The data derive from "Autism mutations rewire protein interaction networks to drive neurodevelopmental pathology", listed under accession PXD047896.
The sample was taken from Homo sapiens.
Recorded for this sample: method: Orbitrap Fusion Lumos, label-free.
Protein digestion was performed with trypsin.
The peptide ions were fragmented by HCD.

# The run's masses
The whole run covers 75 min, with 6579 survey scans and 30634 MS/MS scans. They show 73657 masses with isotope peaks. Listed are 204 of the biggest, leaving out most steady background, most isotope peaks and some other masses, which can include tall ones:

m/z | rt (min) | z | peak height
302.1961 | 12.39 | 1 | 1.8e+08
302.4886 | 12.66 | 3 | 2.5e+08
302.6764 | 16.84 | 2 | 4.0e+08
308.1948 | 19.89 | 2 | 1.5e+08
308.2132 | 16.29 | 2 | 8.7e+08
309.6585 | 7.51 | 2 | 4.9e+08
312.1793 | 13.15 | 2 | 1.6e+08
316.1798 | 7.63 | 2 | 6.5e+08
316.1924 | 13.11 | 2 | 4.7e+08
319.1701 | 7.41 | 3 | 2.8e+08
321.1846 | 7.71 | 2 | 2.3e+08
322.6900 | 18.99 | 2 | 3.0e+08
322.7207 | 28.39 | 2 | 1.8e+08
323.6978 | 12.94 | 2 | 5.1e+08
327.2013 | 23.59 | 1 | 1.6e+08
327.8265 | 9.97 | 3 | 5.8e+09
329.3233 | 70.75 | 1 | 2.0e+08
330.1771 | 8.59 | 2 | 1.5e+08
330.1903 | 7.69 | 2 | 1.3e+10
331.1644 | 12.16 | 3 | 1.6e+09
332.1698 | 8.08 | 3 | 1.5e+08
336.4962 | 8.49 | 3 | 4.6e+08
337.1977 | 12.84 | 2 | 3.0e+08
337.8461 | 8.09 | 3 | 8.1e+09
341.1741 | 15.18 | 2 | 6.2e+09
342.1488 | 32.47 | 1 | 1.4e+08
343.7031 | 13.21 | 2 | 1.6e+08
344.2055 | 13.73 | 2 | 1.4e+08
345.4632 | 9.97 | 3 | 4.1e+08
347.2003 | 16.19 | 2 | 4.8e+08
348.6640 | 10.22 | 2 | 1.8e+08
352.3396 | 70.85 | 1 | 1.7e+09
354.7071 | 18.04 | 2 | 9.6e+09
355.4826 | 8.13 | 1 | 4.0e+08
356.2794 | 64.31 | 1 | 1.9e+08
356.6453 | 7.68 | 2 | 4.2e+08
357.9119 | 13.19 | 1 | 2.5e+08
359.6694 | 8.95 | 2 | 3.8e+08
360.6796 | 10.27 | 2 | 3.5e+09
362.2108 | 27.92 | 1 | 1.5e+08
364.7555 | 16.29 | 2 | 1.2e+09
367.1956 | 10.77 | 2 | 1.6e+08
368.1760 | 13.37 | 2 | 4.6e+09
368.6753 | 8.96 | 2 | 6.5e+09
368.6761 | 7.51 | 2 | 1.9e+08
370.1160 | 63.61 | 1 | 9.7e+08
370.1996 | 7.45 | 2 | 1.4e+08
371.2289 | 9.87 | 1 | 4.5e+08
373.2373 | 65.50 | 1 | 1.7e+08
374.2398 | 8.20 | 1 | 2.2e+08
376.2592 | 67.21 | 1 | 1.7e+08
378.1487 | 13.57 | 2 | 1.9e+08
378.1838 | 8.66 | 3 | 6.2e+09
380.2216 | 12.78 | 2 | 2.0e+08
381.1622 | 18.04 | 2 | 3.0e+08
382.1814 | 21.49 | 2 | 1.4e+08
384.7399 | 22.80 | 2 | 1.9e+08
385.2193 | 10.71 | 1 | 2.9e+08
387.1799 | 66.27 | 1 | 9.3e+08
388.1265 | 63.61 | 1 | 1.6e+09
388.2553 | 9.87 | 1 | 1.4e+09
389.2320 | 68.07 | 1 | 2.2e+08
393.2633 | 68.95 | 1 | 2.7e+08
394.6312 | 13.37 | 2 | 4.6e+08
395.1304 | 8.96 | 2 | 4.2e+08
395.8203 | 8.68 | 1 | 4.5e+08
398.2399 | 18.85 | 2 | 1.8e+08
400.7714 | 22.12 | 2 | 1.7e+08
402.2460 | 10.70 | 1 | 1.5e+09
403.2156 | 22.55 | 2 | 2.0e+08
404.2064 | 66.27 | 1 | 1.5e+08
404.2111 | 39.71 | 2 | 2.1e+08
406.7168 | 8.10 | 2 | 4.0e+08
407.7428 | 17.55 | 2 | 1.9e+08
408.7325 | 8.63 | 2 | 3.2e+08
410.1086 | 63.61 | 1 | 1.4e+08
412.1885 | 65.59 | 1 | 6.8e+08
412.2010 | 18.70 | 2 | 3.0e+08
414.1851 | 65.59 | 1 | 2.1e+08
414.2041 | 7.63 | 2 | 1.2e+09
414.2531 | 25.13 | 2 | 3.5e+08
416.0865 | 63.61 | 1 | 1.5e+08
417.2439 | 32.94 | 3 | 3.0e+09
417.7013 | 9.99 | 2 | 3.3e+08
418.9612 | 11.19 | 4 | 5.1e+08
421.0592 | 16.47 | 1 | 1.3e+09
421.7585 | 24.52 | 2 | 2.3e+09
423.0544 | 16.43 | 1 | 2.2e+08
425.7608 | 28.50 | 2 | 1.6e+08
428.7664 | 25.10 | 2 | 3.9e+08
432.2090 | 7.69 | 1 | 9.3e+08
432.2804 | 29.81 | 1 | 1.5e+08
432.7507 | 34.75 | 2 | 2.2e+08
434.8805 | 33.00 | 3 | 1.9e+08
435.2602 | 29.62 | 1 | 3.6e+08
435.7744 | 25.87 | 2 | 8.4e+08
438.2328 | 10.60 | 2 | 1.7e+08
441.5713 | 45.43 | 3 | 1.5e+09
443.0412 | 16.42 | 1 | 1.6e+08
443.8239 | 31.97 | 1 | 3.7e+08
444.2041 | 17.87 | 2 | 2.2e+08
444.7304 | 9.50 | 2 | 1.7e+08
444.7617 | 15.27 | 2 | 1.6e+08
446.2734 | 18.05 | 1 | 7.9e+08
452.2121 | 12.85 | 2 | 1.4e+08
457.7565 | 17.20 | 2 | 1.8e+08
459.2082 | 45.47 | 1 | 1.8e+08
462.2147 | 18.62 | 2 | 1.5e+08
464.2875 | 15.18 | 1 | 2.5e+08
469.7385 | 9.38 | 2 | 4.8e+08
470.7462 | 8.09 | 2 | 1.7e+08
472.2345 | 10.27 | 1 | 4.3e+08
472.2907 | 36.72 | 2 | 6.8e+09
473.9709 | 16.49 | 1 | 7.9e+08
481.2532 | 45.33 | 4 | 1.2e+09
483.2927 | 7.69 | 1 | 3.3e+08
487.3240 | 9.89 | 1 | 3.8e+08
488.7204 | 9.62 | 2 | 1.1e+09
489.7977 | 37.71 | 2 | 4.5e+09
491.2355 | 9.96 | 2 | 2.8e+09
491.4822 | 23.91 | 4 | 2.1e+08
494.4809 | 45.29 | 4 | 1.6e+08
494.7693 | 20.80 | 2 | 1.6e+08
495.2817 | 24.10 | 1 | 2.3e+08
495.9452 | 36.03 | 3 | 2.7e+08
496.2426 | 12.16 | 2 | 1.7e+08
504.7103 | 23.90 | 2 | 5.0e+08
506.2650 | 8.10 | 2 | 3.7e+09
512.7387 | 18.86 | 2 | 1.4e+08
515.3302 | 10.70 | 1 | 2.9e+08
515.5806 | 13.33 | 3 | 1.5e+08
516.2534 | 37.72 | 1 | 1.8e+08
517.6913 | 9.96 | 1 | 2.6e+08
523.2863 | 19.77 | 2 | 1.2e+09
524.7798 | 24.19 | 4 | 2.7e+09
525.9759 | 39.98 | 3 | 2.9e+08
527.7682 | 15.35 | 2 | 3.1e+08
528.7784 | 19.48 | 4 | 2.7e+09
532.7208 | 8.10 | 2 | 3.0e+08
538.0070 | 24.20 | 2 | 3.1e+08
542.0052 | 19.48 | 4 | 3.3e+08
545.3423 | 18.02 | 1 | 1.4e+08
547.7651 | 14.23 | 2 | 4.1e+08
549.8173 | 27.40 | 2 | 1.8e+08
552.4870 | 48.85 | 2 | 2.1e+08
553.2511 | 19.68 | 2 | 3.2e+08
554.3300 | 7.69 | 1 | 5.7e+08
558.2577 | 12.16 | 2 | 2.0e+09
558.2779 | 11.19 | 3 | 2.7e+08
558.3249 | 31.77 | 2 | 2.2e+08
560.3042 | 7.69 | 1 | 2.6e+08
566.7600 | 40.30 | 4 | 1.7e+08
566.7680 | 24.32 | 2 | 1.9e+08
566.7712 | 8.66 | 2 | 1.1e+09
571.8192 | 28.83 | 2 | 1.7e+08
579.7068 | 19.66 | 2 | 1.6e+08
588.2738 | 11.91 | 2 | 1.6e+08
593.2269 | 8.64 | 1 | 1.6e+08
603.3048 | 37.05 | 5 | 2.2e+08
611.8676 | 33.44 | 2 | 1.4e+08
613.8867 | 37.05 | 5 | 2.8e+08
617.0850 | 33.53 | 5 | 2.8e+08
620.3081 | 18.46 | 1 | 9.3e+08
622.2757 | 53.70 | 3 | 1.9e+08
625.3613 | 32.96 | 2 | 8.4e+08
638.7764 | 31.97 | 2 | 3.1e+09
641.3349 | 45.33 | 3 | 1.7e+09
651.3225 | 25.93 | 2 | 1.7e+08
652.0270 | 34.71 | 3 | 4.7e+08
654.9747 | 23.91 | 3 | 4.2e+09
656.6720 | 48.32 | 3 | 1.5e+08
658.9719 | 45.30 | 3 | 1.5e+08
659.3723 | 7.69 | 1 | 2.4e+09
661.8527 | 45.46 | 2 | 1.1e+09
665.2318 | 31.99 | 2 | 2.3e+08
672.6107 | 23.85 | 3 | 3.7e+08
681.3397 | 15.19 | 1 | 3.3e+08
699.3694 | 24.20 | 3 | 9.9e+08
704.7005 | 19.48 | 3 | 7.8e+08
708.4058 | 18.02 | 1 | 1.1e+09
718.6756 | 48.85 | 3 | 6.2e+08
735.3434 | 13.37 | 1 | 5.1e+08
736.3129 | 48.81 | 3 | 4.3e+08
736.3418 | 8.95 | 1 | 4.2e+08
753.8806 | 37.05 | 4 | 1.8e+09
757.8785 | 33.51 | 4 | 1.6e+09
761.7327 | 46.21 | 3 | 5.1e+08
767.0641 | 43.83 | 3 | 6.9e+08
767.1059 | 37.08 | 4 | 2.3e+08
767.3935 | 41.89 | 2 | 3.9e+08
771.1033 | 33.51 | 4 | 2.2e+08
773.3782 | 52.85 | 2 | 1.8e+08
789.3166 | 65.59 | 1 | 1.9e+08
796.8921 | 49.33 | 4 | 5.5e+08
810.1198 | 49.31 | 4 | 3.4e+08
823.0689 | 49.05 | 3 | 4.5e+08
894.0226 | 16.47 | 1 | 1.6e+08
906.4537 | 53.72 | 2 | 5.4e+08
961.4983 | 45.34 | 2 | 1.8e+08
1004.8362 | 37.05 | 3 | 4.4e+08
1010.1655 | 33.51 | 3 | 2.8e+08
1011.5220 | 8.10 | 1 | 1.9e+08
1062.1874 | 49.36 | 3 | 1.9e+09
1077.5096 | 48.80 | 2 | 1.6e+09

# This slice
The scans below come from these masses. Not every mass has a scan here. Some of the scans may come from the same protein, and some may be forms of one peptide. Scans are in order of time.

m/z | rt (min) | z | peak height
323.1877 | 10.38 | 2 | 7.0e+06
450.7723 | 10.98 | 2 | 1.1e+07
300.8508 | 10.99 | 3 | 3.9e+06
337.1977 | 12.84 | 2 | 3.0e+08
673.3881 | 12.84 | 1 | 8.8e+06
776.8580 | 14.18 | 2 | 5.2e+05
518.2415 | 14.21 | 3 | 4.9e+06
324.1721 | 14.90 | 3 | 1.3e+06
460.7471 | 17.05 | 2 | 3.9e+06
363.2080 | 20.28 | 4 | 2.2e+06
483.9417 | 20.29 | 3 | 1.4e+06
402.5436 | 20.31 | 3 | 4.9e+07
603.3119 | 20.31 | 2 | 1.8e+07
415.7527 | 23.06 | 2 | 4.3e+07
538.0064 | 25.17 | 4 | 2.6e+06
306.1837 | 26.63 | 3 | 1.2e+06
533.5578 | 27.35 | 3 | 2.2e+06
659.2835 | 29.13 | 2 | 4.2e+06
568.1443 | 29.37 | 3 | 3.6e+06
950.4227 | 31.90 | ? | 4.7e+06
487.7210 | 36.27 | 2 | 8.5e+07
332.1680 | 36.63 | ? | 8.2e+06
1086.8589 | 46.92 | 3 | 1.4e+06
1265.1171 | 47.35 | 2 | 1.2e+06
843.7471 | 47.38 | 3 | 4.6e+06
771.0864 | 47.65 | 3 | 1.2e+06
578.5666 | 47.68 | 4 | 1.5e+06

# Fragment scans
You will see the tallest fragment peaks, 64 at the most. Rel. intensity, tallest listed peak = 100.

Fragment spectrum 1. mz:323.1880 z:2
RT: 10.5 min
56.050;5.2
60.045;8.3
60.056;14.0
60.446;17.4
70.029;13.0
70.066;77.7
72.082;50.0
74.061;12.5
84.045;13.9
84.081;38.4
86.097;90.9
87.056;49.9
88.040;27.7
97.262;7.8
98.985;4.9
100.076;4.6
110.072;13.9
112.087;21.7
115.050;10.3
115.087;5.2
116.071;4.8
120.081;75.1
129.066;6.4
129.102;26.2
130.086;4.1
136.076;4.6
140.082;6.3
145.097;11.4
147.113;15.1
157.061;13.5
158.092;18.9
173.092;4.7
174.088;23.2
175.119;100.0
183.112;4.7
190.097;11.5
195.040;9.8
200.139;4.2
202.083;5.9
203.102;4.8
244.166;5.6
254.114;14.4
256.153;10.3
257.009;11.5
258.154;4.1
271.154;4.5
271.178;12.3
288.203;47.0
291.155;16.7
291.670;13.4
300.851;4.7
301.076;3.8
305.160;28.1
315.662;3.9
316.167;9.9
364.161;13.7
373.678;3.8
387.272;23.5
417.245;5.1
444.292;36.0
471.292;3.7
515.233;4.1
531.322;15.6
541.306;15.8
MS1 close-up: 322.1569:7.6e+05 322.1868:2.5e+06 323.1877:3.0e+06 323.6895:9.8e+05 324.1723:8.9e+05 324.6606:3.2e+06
Putative peptide: SGGGVIR
ID confidence: 0.85
Assignments: 175.12 -> y1, 86.10 -> immonium L/I, 72.08 -> immonium V, 288.20 -> y2, 444.29 -> y4, 387.27 -> y3, 174.09 -> a3, 112.09 -> immonium R-NH3, 158.09 -> y1-NH3, 541.31 -> y6-NH3, 271.18 -> y2-NH3, 60.05 -> a1, 202.08 -> b3

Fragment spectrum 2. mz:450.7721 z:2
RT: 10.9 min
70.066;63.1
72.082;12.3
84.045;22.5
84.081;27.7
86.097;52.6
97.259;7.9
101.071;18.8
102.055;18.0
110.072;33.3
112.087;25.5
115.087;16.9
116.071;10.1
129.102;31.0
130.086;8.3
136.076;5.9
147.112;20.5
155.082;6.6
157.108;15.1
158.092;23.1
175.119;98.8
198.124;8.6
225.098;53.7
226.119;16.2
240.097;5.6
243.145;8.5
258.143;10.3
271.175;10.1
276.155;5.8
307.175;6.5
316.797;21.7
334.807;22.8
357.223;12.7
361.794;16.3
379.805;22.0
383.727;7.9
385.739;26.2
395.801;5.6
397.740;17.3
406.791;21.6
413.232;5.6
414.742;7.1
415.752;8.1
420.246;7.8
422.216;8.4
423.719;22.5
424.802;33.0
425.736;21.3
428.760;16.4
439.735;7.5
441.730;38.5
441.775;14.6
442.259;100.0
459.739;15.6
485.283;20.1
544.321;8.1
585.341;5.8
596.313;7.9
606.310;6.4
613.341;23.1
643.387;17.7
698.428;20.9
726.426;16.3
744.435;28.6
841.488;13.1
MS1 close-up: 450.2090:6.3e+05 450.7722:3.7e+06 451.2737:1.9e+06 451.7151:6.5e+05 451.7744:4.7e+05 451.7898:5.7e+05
Putative peptide: RTVQQLR
ID confidence: 0.99
Assignments: 442.26 -> parent-NH3++, 175.12 -> y1, 86.10 -> immonium L/I, 744.44 -> y6, 112.09 -> immonium R-NH3, 158.09 -> y1-NH3, 613.34 -> b5, 84.05 -> immonium Q-NH3, 698.43 -> a6, 485.28 -> b4, 101.07 -> immonium Q, 643.39 -> y5, 726.43 -> b6, 157.11 -> y1-H2O, 357.22 -> b3, 72.08 -> immonium V, 271.18 -> y2-NH3, 243.15 -> b4++, 544.32 -> y4, 596.31 -> b5-NH3, 307.18 -> b5++

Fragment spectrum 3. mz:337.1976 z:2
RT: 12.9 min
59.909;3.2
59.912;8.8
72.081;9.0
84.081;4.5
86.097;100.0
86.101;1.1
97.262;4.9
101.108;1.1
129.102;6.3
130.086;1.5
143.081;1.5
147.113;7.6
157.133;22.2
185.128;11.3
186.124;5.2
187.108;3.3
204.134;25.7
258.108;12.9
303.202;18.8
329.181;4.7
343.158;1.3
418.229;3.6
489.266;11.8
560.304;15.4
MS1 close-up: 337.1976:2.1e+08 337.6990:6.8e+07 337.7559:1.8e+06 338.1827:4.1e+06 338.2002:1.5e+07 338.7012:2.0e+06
Putative peptide: LAADVGK
ID confidence: 0.95
Assignments: 86.10 -> immonium L/I, 204.13 -> y2, 157.13 -> a2, 303.20 -> y3, 560.30 -> y6, 258.11 -> internal AAD, 489.27 -> y5, 185.13 -> b2, 72.08 -> immonium V, 147.11 -> y1, 129.10 -> y1-H2O, 186.12 -> y2-H2O, 84.08 -> immonium K-NH3, 418.23 -> y4, 187.11 -> y2-NH3, 143.08 -> internal AA, 130.09 -> y1-NH3, 101.11 -> immonium K

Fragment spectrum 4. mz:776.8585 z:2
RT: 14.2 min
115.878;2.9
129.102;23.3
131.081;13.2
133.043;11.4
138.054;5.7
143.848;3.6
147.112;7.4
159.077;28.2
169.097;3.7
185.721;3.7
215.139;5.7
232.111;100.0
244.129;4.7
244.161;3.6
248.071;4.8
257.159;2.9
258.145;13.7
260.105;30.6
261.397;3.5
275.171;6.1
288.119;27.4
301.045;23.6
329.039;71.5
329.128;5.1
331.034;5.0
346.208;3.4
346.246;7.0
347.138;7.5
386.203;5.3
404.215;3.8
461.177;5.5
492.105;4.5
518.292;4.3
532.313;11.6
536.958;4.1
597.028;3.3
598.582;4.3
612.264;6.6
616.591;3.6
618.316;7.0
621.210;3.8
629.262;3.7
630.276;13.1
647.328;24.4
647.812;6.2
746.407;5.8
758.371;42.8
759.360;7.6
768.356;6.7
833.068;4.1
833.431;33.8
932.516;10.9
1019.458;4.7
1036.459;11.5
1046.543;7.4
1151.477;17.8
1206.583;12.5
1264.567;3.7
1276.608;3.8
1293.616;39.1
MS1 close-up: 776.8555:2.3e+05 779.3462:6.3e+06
Putative peptide: C(cam)VSC(cam)NVSVDKEQK
ID confidence: 0.99
Assignments: 232.11 -> a2, 1293.62 -> y11, 833.43 -> y7, 260.11 -> b2, 647.33 -> y5, 129.10 -> y1-H2O, 258.15 -> y2-NH3, 1206.58 -> y10, 532.31 -> y4, 133.04 -> a1, 932.52 -> y8, 347.14 -> b3, 1046.54 -> y9, 147.11 -> y1, 768.36 -> parent-NH3++, 275.17 -> y2, 746.41 -> y6, 461.18 -> internal VSC(cam)N, 386.20 -> y3-H2O, 329.13 -> b3-H2O, 248.07 -> internal SC(cam), 244.13 -> internal DK, 1276.61 -> y11-NH3, 404.22 -> y3, 621.21 -> b5, 257.16 -> y2-H2O

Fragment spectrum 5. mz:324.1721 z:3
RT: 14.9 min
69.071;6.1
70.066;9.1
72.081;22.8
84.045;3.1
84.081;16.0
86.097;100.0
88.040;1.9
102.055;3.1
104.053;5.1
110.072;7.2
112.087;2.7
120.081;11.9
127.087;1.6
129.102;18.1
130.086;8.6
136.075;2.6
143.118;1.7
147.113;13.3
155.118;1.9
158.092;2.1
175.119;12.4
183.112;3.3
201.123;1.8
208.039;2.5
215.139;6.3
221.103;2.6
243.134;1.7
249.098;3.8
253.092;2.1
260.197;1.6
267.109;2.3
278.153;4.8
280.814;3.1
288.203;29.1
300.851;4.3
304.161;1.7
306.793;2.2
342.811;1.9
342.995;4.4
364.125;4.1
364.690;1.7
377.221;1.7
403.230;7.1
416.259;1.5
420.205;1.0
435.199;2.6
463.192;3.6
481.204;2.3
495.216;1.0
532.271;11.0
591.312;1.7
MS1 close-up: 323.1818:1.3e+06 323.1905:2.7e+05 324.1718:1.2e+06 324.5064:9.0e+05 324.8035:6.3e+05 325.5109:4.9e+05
Putative peptide: IEHDVVMK
ID confidence: 0.99
Assignments: 86.10 -> immonium L/I, 72.08 -> immonium V, 129.10 -> y1-H2O, 84.08 -> immonium K-NH3, 147.11 -> y1, 130.09 -> y1-NH3, 110.07 -> immonium H, 215.14 -> a2, 104.05 -> immonium M, 278.15 -> y2, 249.10 -> internal EH-H2O, 102.06 -> immonium E, 84.05 -> immonium E-H2O, 267.11 -> internal EH, 481.20 -> internal EHDV, 253.09 -> internal HD, 88.04 -> immonium D, 243.13 -> b2, 364.69 -> y6++, 591.31 -> y5, 377.22 -> y3, 420.21 -> y7-H2O++, 495.22 -> b4

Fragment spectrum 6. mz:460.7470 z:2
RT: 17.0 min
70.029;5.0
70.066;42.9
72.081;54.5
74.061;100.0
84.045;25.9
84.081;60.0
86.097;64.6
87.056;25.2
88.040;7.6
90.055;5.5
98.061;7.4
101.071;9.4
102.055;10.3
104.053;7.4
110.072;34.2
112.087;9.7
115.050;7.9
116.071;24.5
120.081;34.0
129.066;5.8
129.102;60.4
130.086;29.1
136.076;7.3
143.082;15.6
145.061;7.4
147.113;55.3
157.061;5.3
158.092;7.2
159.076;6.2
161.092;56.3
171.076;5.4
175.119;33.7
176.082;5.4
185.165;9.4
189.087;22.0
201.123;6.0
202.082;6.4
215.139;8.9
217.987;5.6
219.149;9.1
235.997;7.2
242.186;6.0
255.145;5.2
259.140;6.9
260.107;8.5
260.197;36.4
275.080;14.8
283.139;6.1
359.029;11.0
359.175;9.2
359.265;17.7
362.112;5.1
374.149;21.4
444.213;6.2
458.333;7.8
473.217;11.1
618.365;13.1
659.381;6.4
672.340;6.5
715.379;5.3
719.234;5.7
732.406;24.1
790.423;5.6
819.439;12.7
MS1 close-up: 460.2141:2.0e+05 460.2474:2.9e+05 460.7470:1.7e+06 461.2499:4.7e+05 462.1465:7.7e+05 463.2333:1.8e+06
Putative peptide: TSNC(cam)VVLK
ID confidence: 0.99
Assignments: 74.06 -> a1, 86.10 -> immonium L/I, 129.10 -> y1-H2O, 84.08 -> immonium K-NH3, 161.09 -> a2, 147.11 -> y1, 72.08 -> immonium V, 260.20 -> y2, 130.09 -> y1-NH3, 87.06 -> immonium N, 732.41 -> y6, 189.09 -> b2, 374.15 -> internal NC(cam)V, 359.27 -> y3, 275.08 -> internal NC(cam), 618.37 -> y5, 819.44 -> y7, 473.22 -> internal NC(cam)VV, 359.18 -> internal C(cam)VV, 260.11 -> internal C(cam)V, 458.33 -> y4, 202.08 -> internal SN, 242.19 -> y2-H2O, 171.08 -> b2-H2O, 715.38 -> y6-NH3, 362.11 -> internal SNC(cam)

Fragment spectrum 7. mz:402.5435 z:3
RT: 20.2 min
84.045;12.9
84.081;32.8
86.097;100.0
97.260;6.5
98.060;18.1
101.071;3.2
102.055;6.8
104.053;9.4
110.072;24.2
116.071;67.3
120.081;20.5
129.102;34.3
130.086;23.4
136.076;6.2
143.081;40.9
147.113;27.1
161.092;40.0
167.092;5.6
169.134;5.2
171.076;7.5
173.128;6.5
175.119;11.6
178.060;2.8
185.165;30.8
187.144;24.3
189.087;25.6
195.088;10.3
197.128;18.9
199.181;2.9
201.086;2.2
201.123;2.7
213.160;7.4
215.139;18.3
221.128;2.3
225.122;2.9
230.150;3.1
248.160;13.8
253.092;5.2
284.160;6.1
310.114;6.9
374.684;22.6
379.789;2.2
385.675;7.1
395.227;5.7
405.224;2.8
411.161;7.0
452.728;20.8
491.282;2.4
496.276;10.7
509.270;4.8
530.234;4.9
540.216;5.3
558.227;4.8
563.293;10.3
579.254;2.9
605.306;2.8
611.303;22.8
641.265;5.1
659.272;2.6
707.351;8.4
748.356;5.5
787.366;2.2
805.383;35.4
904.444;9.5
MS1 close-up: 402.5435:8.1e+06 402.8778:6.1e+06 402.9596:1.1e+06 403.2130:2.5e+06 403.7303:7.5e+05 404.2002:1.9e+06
Putative peptide: STLVGHDTFTK
ID confidence: 0.99
Assignments: 86.10 -> immonium L/I, 116.07 -> y2-NH3++, 161.09 -> a2, 805.38 -> y7, 129.10 -> y1-H2O, 84.08 -> immonium K-NH3, 185.17 -> internal LV-CO, 147.11 -> y1, 189.09 -> b2, 187.14 -> internal TL-CO, 110.07 -> immonium H, 130.09 -> y1-NH3, 611.30 -> y5, 374.68 -> y6++, 452.73 -> y8++, 120.08 -> immonium F, 197.13 -> internal TL-H2O, 215.14 -> internal TL, 248.16 -> y2, 496.28 -> y4, 195.09 -> internal GH, 904.44 -> y8, 171.08 -> b2-H2O, 213.16 -> internal LV, 411.16 -> internal GHDT, 310.11 -> internal GHD, 284.16 -> b3-H2O, 395.23 -> y3, 167.09 -> internal GH-CO, 748.36 -> y6, 253.09 -> internal HD, 509.27 -> y9++, 230.15 -> y2-H2O, 787.37 -> y7-H2O

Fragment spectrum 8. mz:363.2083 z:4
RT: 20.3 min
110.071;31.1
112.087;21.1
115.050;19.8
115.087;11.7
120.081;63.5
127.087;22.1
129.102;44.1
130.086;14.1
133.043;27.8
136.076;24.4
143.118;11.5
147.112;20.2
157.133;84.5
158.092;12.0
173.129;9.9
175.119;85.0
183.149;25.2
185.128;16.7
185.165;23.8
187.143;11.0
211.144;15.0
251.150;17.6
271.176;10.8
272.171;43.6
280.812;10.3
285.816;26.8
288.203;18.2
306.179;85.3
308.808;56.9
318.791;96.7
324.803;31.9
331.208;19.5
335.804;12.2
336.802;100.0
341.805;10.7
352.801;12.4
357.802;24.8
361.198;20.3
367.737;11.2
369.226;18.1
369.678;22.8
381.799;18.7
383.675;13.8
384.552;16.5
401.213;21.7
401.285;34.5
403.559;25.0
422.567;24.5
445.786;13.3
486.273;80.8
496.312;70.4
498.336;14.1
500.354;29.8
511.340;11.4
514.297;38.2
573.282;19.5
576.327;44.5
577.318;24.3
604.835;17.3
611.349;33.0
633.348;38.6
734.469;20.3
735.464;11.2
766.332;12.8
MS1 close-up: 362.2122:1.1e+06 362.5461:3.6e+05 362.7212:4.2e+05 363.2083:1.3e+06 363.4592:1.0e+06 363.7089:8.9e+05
Putative peptide: ALGGC(cam)TRPHVILR
ID confidence: 0.99
Assignments: 175.12 -> y1, 157.13 -> a2, 496.31 -> y8++, 576.33 -> y9++, 633.35 -> y11++, 401.29 -> y3, 110.07 -> immonium H, 500.35 -> y4, 133.04 -> immonium C(cam), 403.56 -> y10+++, 422.57 -> y11+++, 112.09 -> immonium R-NH3, 734.47 -> y6, 331.21 -> y8+++, 288.20 -> y2, 604.84 -> y10++, 185.13 -> b2, 384.55 -> y9+++, 445.79 -> y7++, 158.09 -> y1-NH3, 367.74 -> y6++, 271.18 -> y2-NH3

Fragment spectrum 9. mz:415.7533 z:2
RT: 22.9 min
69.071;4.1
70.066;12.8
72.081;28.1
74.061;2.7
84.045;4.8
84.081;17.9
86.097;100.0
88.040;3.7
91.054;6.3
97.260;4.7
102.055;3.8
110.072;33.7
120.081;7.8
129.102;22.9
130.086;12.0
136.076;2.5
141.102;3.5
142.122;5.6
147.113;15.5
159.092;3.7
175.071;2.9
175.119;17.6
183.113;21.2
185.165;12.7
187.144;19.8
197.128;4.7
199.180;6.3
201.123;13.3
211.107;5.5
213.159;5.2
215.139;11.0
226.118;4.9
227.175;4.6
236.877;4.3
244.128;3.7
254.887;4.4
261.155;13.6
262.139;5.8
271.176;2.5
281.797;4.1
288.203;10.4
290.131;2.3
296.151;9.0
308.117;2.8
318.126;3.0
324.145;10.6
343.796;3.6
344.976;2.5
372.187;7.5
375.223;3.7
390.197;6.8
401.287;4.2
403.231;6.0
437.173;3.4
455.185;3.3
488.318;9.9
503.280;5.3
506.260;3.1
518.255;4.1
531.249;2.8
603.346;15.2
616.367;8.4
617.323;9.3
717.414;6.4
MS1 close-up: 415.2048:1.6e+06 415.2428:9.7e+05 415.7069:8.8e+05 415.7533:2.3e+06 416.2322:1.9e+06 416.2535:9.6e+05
Putative peptide: ITLQDLK
ID confidence: 0.45
Other possibilities: ITELLNK [0.40]; LTLDQLK [0.05]
Assignments, taking the likeliest candidate: 86.10 -> immonium L/I, 129.10 -> y1-H2O, 187.14 -> a2, 84.08 -> immonium K-NH3, 147.11 -> y1, 130.09 -> y1-NH3, 215.14 -> b2, 616.37 -> y5, 717.41 -> y6, 503.28 -> y4, 84.05 -> immonium Q-NH3, 197.13 -> b2-H2O, 88.04 -> immonium D, 375.22 -> y3, 74.06 -> immonium T

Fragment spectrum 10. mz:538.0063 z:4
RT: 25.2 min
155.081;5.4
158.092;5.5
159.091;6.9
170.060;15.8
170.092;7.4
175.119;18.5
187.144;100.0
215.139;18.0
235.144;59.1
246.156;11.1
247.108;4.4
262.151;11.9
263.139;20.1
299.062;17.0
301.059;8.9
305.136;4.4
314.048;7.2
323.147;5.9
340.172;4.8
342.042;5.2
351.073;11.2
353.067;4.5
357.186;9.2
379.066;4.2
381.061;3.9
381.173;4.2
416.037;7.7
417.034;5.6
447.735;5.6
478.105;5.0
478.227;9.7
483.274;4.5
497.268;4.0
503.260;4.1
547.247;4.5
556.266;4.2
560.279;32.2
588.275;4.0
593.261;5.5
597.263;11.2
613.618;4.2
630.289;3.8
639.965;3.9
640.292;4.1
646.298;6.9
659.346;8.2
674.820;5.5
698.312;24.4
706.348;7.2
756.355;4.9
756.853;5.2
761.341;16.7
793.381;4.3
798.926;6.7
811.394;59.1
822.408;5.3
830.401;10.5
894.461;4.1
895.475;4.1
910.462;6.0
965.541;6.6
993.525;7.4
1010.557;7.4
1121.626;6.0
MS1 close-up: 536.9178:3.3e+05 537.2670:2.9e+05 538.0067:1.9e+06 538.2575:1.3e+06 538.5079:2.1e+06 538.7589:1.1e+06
Putative peptide: no confident match

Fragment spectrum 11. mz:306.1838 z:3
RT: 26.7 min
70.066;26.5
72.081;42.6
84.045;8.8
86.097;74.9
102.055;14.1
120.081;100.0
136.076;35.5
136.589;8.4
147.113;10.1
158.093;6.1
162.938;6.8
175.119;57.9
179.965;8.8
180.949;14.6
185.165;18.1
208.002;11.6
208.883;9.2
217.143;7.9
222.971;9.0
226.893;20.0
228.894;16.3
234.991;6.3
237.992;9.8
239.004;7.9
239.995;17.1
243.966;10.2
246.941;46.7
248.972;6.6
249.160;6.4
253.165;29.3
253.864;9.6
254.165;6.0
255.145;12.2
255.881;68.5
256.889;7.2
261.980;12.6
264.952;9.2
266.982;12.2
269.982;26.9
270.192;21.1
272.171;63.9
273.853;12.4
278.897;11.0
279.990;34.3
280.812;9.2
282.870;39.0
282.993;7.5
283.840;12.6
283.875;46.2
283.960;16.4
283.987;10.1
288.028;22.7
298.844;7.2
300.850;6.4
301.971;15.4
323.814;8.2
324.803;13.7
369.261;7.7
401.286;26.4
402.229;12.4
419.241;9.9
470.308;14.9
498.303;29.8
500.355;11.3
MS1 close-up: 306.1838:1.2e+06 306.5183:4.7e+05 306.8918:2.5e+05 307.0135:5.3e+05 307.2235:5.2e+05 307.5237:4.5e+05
Putative peptide: LRVEFPR
ID confidence: 0.99
Assignments: 120.08 -> immonium F, 86.10 -> immonium L/I, 272.17 -> y2, 175.12 -> y1, 72.08 -> immonium V, 498.30 -> b4, 253.17 -> b2-NH3, 70.07 -> immonium P, 270.19 -> b2, 470.31 -> a4, 102.06 -> immonium E, 402.23 -> y6++, 255.15 -> y2-NH3, 419.24 -> y3, 84.05 -> immonium E-H2O, 136.59 -> y2++, 369.26 -> b3, 158.09 -> y1-NH3

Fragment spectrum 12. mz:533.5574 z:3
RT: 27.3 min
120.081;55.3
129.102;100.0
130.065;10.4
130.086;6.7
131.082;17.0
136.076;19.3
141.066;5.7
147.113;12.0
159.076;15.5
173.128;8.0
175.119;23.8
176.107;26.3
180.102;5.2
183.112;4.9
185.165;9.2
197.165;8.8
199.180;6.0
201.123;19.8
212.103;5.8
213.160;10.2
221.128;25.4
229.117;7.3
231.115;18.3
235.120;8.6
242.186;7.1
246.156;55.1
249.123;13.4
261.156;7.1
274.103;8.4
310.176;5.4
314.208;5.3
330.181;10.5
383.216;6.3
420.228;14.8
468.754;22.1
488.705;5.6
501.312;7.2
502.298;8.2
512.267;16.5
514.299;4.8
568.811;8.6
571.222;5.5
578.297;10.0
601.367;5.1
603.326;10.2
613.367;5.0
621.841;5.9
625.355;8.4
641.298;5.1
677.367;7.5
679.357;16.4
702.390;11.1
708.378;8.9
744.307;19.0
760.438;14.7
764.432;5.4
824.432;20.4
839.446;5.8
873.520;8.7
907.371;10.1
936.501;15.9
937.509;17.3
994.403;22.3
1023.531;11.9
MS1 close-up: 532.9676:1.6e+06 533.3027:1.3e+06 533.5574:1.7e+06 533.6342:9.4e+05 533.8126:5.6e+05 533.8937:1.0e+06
Putative peptide: ASADLM(ox)SYCEEHAR
ID confidence: 0.99
Assignments: 246.16 -> y2, 175.12 -> y1, 994.40 -> y8, 136.08 -> immonium Y, 744.31 -> y6, 131.08 -> a2, 159.08 -> b2, 907.37 -> y7, 274.10 -> internal SAD, 383.22 -> y3, 212.10 -> b3-H2O, 141.07 -> b2-H2O, 488.71 -> y8-H2O++, 571.22 -> y9++, 641.30 -> y5

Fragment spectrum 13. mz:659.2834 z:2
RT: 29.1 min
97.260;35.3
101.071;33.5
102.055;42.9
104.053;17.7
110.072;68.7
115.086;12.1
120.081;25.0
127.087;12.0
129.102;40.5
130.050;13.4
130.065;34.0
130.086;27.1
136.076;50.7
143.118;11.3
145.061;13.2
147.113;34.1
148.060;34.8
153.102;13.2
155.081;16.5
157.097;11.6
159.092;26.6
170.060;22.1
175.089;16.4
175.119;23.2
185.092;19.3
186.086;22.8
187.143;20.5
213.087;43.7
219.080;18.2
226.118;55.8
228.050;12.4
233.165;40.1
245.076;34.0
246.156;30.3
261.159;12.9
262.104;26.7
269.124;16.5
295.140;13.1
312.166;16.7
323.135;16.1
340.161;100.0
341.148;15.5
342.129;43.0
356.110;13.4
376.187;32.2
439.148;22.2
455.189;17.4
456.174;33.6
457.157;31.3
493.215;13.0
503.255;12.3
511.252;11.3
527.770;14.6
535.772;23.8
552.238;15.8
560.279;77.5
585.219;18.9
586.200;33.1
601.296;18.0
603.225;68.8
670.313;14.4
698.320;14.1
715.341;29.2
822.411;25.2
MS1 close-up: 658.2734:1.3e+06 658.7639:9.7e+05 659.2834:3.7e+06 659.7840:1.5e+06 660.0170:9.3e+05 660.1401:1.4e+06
Putative peptide: IFDPQNPDENE
ID confidence: 0.85
Assignments: 340.16 -> internal PQN, 603.23 -> y5, 342.13 -> internal PDE, 102.06 -> immonium E, 233.17 -> a2, 148.06 -> y1, 245.08 -> y2-NH3, 456.17 -> internal NPDE, 101.07 -> immonium Q, 586.20 -> y5-NH3, 376.19 -> b3, 715.34 -> b6, 262.10 -> y2, 120.08 -> immonium F, 585.22 -> y5-H2O, 601.30 -> b5, 455.19 -> internal DPQN, 552.24 -> internal PQNPD, 341.15 -> internal DPQ, 698.32 -> b6-NH3, 130.05 -> y1-H2O, 261.16 -> b2

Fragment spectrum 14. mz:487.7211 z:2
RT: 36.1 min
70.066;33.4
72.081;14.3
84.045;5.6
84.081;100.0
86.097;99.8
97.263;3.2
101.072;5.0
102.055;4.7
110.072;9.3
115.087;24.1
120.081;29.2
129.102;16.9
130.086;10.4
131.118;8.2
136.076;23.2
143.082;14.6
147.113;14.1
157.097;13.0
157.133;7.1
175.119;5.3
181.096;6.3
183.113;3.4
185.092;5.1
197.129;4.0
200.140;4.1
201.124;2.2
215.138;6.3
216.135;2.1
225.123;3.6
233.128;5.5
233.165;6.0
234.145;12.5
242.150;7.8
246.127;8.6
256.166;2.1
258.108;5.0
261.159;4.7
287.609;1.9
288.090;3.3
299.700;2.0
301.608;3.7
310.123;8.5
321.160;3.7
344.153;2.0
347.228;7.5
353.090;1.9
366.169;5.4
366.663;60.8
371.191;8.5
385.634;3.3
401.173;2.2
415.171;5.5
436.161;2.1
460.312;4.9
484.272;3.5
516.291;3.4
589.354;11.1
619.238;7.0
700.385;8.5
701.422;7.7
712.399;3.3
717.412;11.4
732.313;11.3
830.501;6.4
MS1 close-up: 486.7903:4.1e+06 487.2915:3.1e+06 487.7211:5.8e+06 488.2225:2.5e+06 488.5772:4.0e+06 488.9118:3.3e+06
Putative peptide: unidentified
Some peaks fit a peptide that may have been co-isolated: AALQELLSK, charge 2, m/z 486.79; its peaks: 143.08 -> b2, 147.11 -> y1, 234.15 -> y2, 256.17 -> b3, 347.23 -> y3, 460.31 -> y4, 589.35 -> y5, 717.41 -> y6, 830.50 -> y7

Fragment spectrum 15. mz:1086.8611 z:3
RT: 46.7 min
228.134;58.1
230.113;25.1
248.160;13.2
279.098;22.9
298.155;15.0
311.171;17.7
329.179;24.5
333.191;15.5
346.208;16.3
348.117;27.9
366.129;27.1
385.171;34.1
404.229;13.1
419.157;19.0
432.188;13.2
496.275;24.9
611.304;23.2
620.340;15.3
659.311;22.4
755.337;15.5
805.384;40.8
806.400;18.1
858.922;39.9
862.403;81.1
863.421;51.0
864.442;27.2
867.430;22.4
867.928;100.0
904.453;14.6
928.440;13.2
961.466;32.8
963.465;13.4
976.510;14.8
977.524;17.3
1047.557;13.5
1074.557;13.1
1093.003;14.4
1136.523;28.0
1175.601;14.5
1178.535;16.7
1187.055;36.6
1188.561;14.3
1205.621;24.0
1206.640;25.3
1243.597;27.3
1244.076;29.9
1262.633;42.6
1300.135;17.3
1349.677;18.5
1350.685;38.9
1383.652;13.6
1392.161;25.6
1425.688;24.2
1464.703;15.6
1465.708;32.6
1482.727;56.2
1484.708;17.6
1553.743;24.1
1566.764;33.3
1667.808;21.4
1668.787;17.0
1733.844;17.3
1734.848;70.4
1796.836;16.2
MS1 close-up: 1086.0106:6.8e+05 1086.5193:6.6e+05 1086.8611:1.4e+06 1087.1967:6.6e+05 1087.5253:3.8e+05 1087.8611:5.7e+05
Putative peptide: INTQWLLTSGTTEANAWKSTLVGHDTFTK with a calcium ion in place of two protons (+37.947 Da); the site is not settled
ID confidence: 0.40
Assignments: 228.13 -> b2, 805.38 -> y7, 1187.06 -> y22-NH3++, 1465.71 -> y26++, 1136.52 -> y21-NH3++, 1243.60 -> y23-NH3++, 496.28 -> y4, 329.18 -> b3, 1205.62 -> y11, 611.30 -> y5, 311.17 -> b3-H2O, 1300.14 -> y24-NH3++, 904.45 -> y8, 1093.00 -> y20-NH3++, 248.16 -> y2

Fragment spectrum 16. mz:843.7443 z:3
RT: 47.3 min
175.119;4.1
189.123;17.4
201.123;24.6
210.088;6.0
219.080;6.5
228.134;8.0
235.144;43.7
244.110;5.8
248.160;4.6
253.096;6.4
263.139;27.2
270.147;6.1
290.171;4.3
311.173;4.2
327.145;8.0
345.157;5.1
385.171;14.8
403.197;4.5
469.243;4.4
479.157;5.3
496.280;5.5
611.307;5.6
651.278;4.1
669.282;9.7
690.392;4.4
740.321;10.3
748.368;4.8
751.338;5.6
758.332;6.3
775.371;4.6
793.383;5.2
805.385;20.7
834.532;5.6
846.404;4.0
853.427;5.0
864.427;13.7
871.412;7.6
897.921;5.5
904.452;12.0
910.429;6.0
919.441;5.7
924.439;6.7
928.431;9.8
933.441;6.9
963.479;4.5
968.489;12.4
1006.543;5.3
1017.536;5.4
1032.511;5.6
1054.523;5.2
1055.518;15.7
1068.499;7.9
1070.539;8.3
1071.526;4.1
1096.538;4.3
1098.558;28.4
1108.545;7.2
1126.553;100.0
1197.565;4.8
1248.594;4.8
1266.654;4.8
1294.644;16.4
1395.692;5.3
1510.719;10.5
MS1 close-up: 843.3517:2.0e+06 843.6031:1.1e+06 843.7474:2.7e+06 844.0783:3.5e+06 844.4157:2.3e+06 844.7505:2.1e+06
Putative peptide: YVLTGRYDSAPATDGSGTALGWTVA
ID confidence: 0.90
Assignments: 1126.55 -> b10, 235.14 -> a2, 1098.56 -> a10, 263.14 -> b2, 201.12 -> internal TV, 189.12 -> y2, 1294.64 -> b12, 1055.52 -> b9, 385.17 -> internal PATD, 968.49 -> b8, 1510.72 -> b14, 327.15 -> internal GWT-H2O, 1068.50 -> y22-H2O++, 1108.55 -> b10-H2O, 933.44 -> b19-H2O++, 270.15 -> internal PAT, 244.11 -> internal GW, 897.92 -> b18-H2O++, 1395.69 -> b13, 345.16 -> internal GWT, 1266.65 -> a12, 775.37 -> b15-H2O++, 690.39 -> b6, 290.17 -> y3

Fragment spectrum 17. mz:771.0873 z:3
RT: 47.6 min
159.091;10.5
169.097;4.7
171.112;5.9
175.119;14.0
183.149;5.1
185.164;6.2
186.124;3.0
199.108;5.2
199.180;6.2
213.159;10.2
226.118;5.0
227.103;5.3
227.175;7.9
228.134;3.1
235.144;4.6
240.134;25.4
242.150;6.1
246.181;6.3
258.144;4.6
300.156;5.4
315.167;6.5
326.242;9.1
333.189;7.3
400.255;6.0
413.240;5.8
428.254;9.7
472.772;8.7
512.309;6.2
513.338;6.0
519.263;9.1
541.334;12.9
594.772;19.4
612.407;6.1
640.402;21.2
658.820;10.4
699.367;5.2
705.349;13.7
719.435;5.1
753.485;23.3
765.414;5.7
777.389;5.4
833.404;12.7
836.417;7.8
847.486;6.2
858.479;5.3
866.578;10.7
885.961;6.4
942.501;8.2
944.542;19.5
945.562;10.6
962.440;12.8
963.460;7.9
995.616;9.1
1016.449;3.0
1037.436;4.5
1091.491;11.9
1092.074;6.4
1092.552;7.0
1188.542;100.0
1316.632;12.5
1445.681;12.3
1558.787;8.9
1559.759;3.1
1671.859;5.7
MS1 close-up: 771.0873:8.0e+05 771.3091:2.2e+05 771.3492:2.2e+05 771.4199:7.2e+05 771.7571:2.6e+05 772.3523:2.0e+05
Putative peptide: KGEILVIIEKPEEQWWSAR
ID confidence: 0.99
Assignments: 1188.54 -> y9, 240.13 -> internal EK-H2O, 753.49 -> b7, 640.40 -> b6, 594.77 -> y9++, 175.12 -> y1, 705.35 -> y5, 541.33 -> b5, 962.44 -> y7, 833.40 -> y6, 1316.63 -> y10, 1445.68 -> y11, 1091.49 -> y8, 866.58 -> b8, 159.09 -> immonium W, 658.82 -> y10++, 213.16 -> internal LV, 428.25 -> b4, 995.62 -> b9, 519.26 -> y4, 326.24 -> internal ILV, 1558.79 -> y12, 942.50 -> y15++, 227.18 -> internal IL, 836.42 -> y13++, 333.19 -> y3, 315.17 -> b3, 1092.07 -> y18++, 885.96 -> y14++, 199.18 -> internal IL-CO, 185.16 -> internal LV-CO, 612.41 -> a6, 513.34 -> a5, 400.26 -> a4, 413.24 -> internal GEIL, 765.41 -> parent-NH3+++, 1671.86 -> y13, 300.16 -> internal GEI, 227.10 -> internal PE, 199.11 -> internal PE-CO, 169.10 -> b2-NH3, 258.14 -> internal EK, 186.12 -> b2

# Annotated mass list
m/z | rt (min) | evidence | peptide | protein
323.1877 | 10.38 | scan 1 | SGGGVIR | SRSF1 (or a close relative)
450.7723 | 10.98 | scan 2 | RTVQQLR | GNG12 (or a close relative)
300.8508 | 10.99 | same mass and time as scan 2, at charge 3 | RTVQQLR | GNG12 (or a close relative)
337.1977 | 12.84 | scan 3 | LAADVGK | SLC25A5 (or a close relative)
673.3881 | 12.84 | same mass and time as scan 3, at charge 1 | LAADVGK | SLC25A5 (or a close relative)
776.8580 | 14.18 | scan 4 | C(cam)VSC(cam)NVSVDKEQK | MIS18A
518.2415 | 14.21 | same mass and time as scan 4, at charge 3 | C(cam)VSC(cam)NVSVDKEQK | MIS18A
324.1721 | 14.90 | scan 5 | IEHDVVMK | C19orf53
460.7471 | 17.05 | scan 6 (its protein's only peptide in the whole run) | TSNC(cam)VVLK | MTRFR (rests on one peptide)
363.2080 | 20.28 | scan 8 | ALGGC(cam)TRPHVILR | WDR6
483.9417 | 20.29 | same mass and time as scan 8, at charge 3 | ALGGC(cam)TRPHVILR | WDR6
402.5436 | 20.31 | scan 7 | STLVGHDTFTK | Streptavidin (P22629) of Streptomyces avidinii, a contaminant
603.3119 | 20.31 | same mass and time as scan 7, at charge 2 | STLVGHDTFTK | Streptavidin (P22629) of Streptomyces avidinii, a contaminant
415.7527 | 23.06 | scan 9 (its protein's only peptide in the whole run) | ITLQDLK (only a guess) | PPP2R3B, if the peptide is right (rests on one peptide)
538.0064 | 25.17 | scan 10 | unknown | -
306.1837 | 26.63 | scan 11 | LRVEFPR | SRSF1 (or a close relative)
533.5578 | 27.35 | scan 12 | ASADLM(ox)SYCEEHAR | GNG12
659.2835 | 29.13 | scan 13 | IFDPQNPDENE | CRKL
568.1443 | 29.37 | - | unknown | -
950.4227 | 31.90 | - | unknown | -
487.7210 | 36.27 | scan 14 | unknown | -
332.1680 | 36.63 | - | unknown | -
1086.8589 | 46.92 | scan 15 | INTQWLLTSGTTEANAWKSTLVGHDTFTK with a calcium ion in place of two protons (+37.947 Da); the site is not settled (only a guess) | Streptavidin (P22629) of Streptomyces avidinii, a contaminant, if the peptide is right
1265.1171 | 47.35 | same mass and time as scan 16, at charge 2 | YVLTGRYDSAPATDGSGTALGWTVA | Streptavidin (P22629) of Streptomyces avidinii, a contaminant
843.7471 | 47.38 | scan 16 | YVLTGRYDSAPATDGSGTALGWTVA | Streptavidin (P22629) of Streptomyces avidinii, a contaminant
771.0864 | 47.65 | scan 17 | KGEILVIIEKPEEQWWSAR | CRKL
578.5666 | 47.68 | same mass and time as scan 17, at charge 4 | KGEILVIIEKPEEQWWSAR | CRKL

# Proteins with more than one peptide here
- Scans 1 and 11: 2 peptides of Serine/arginine-rich splicing factor 1 (SRSF1, Q07955). These scans cover residues 2-8 and 84-90 of its 248 residues. Each could also come from a close relative.
- Scans 2 and 12: 2 peptides of Guanine nucleotide-binding protein G(I)/G(S)/G(O) subunit gamma-12 (GNG12, Q9UBI6). These scans cover residues 16-22 and 35-48 of its 72 residues. 1 of the peptides could also come from a close relative.
- Scans 7 and 16: 2 peptides of Streptavidin (P22629, Streptomyces avidinii), a common contaminant. These scans cover residues 78-102 and 146-156 of its 183 residues. Scan 15 may belong here too.
- Scans 13 and 17: 2 peptides of Crk-like protein (CRKL, P46109). These scans cover residues 146-164 and 293-303 of its 303 residues.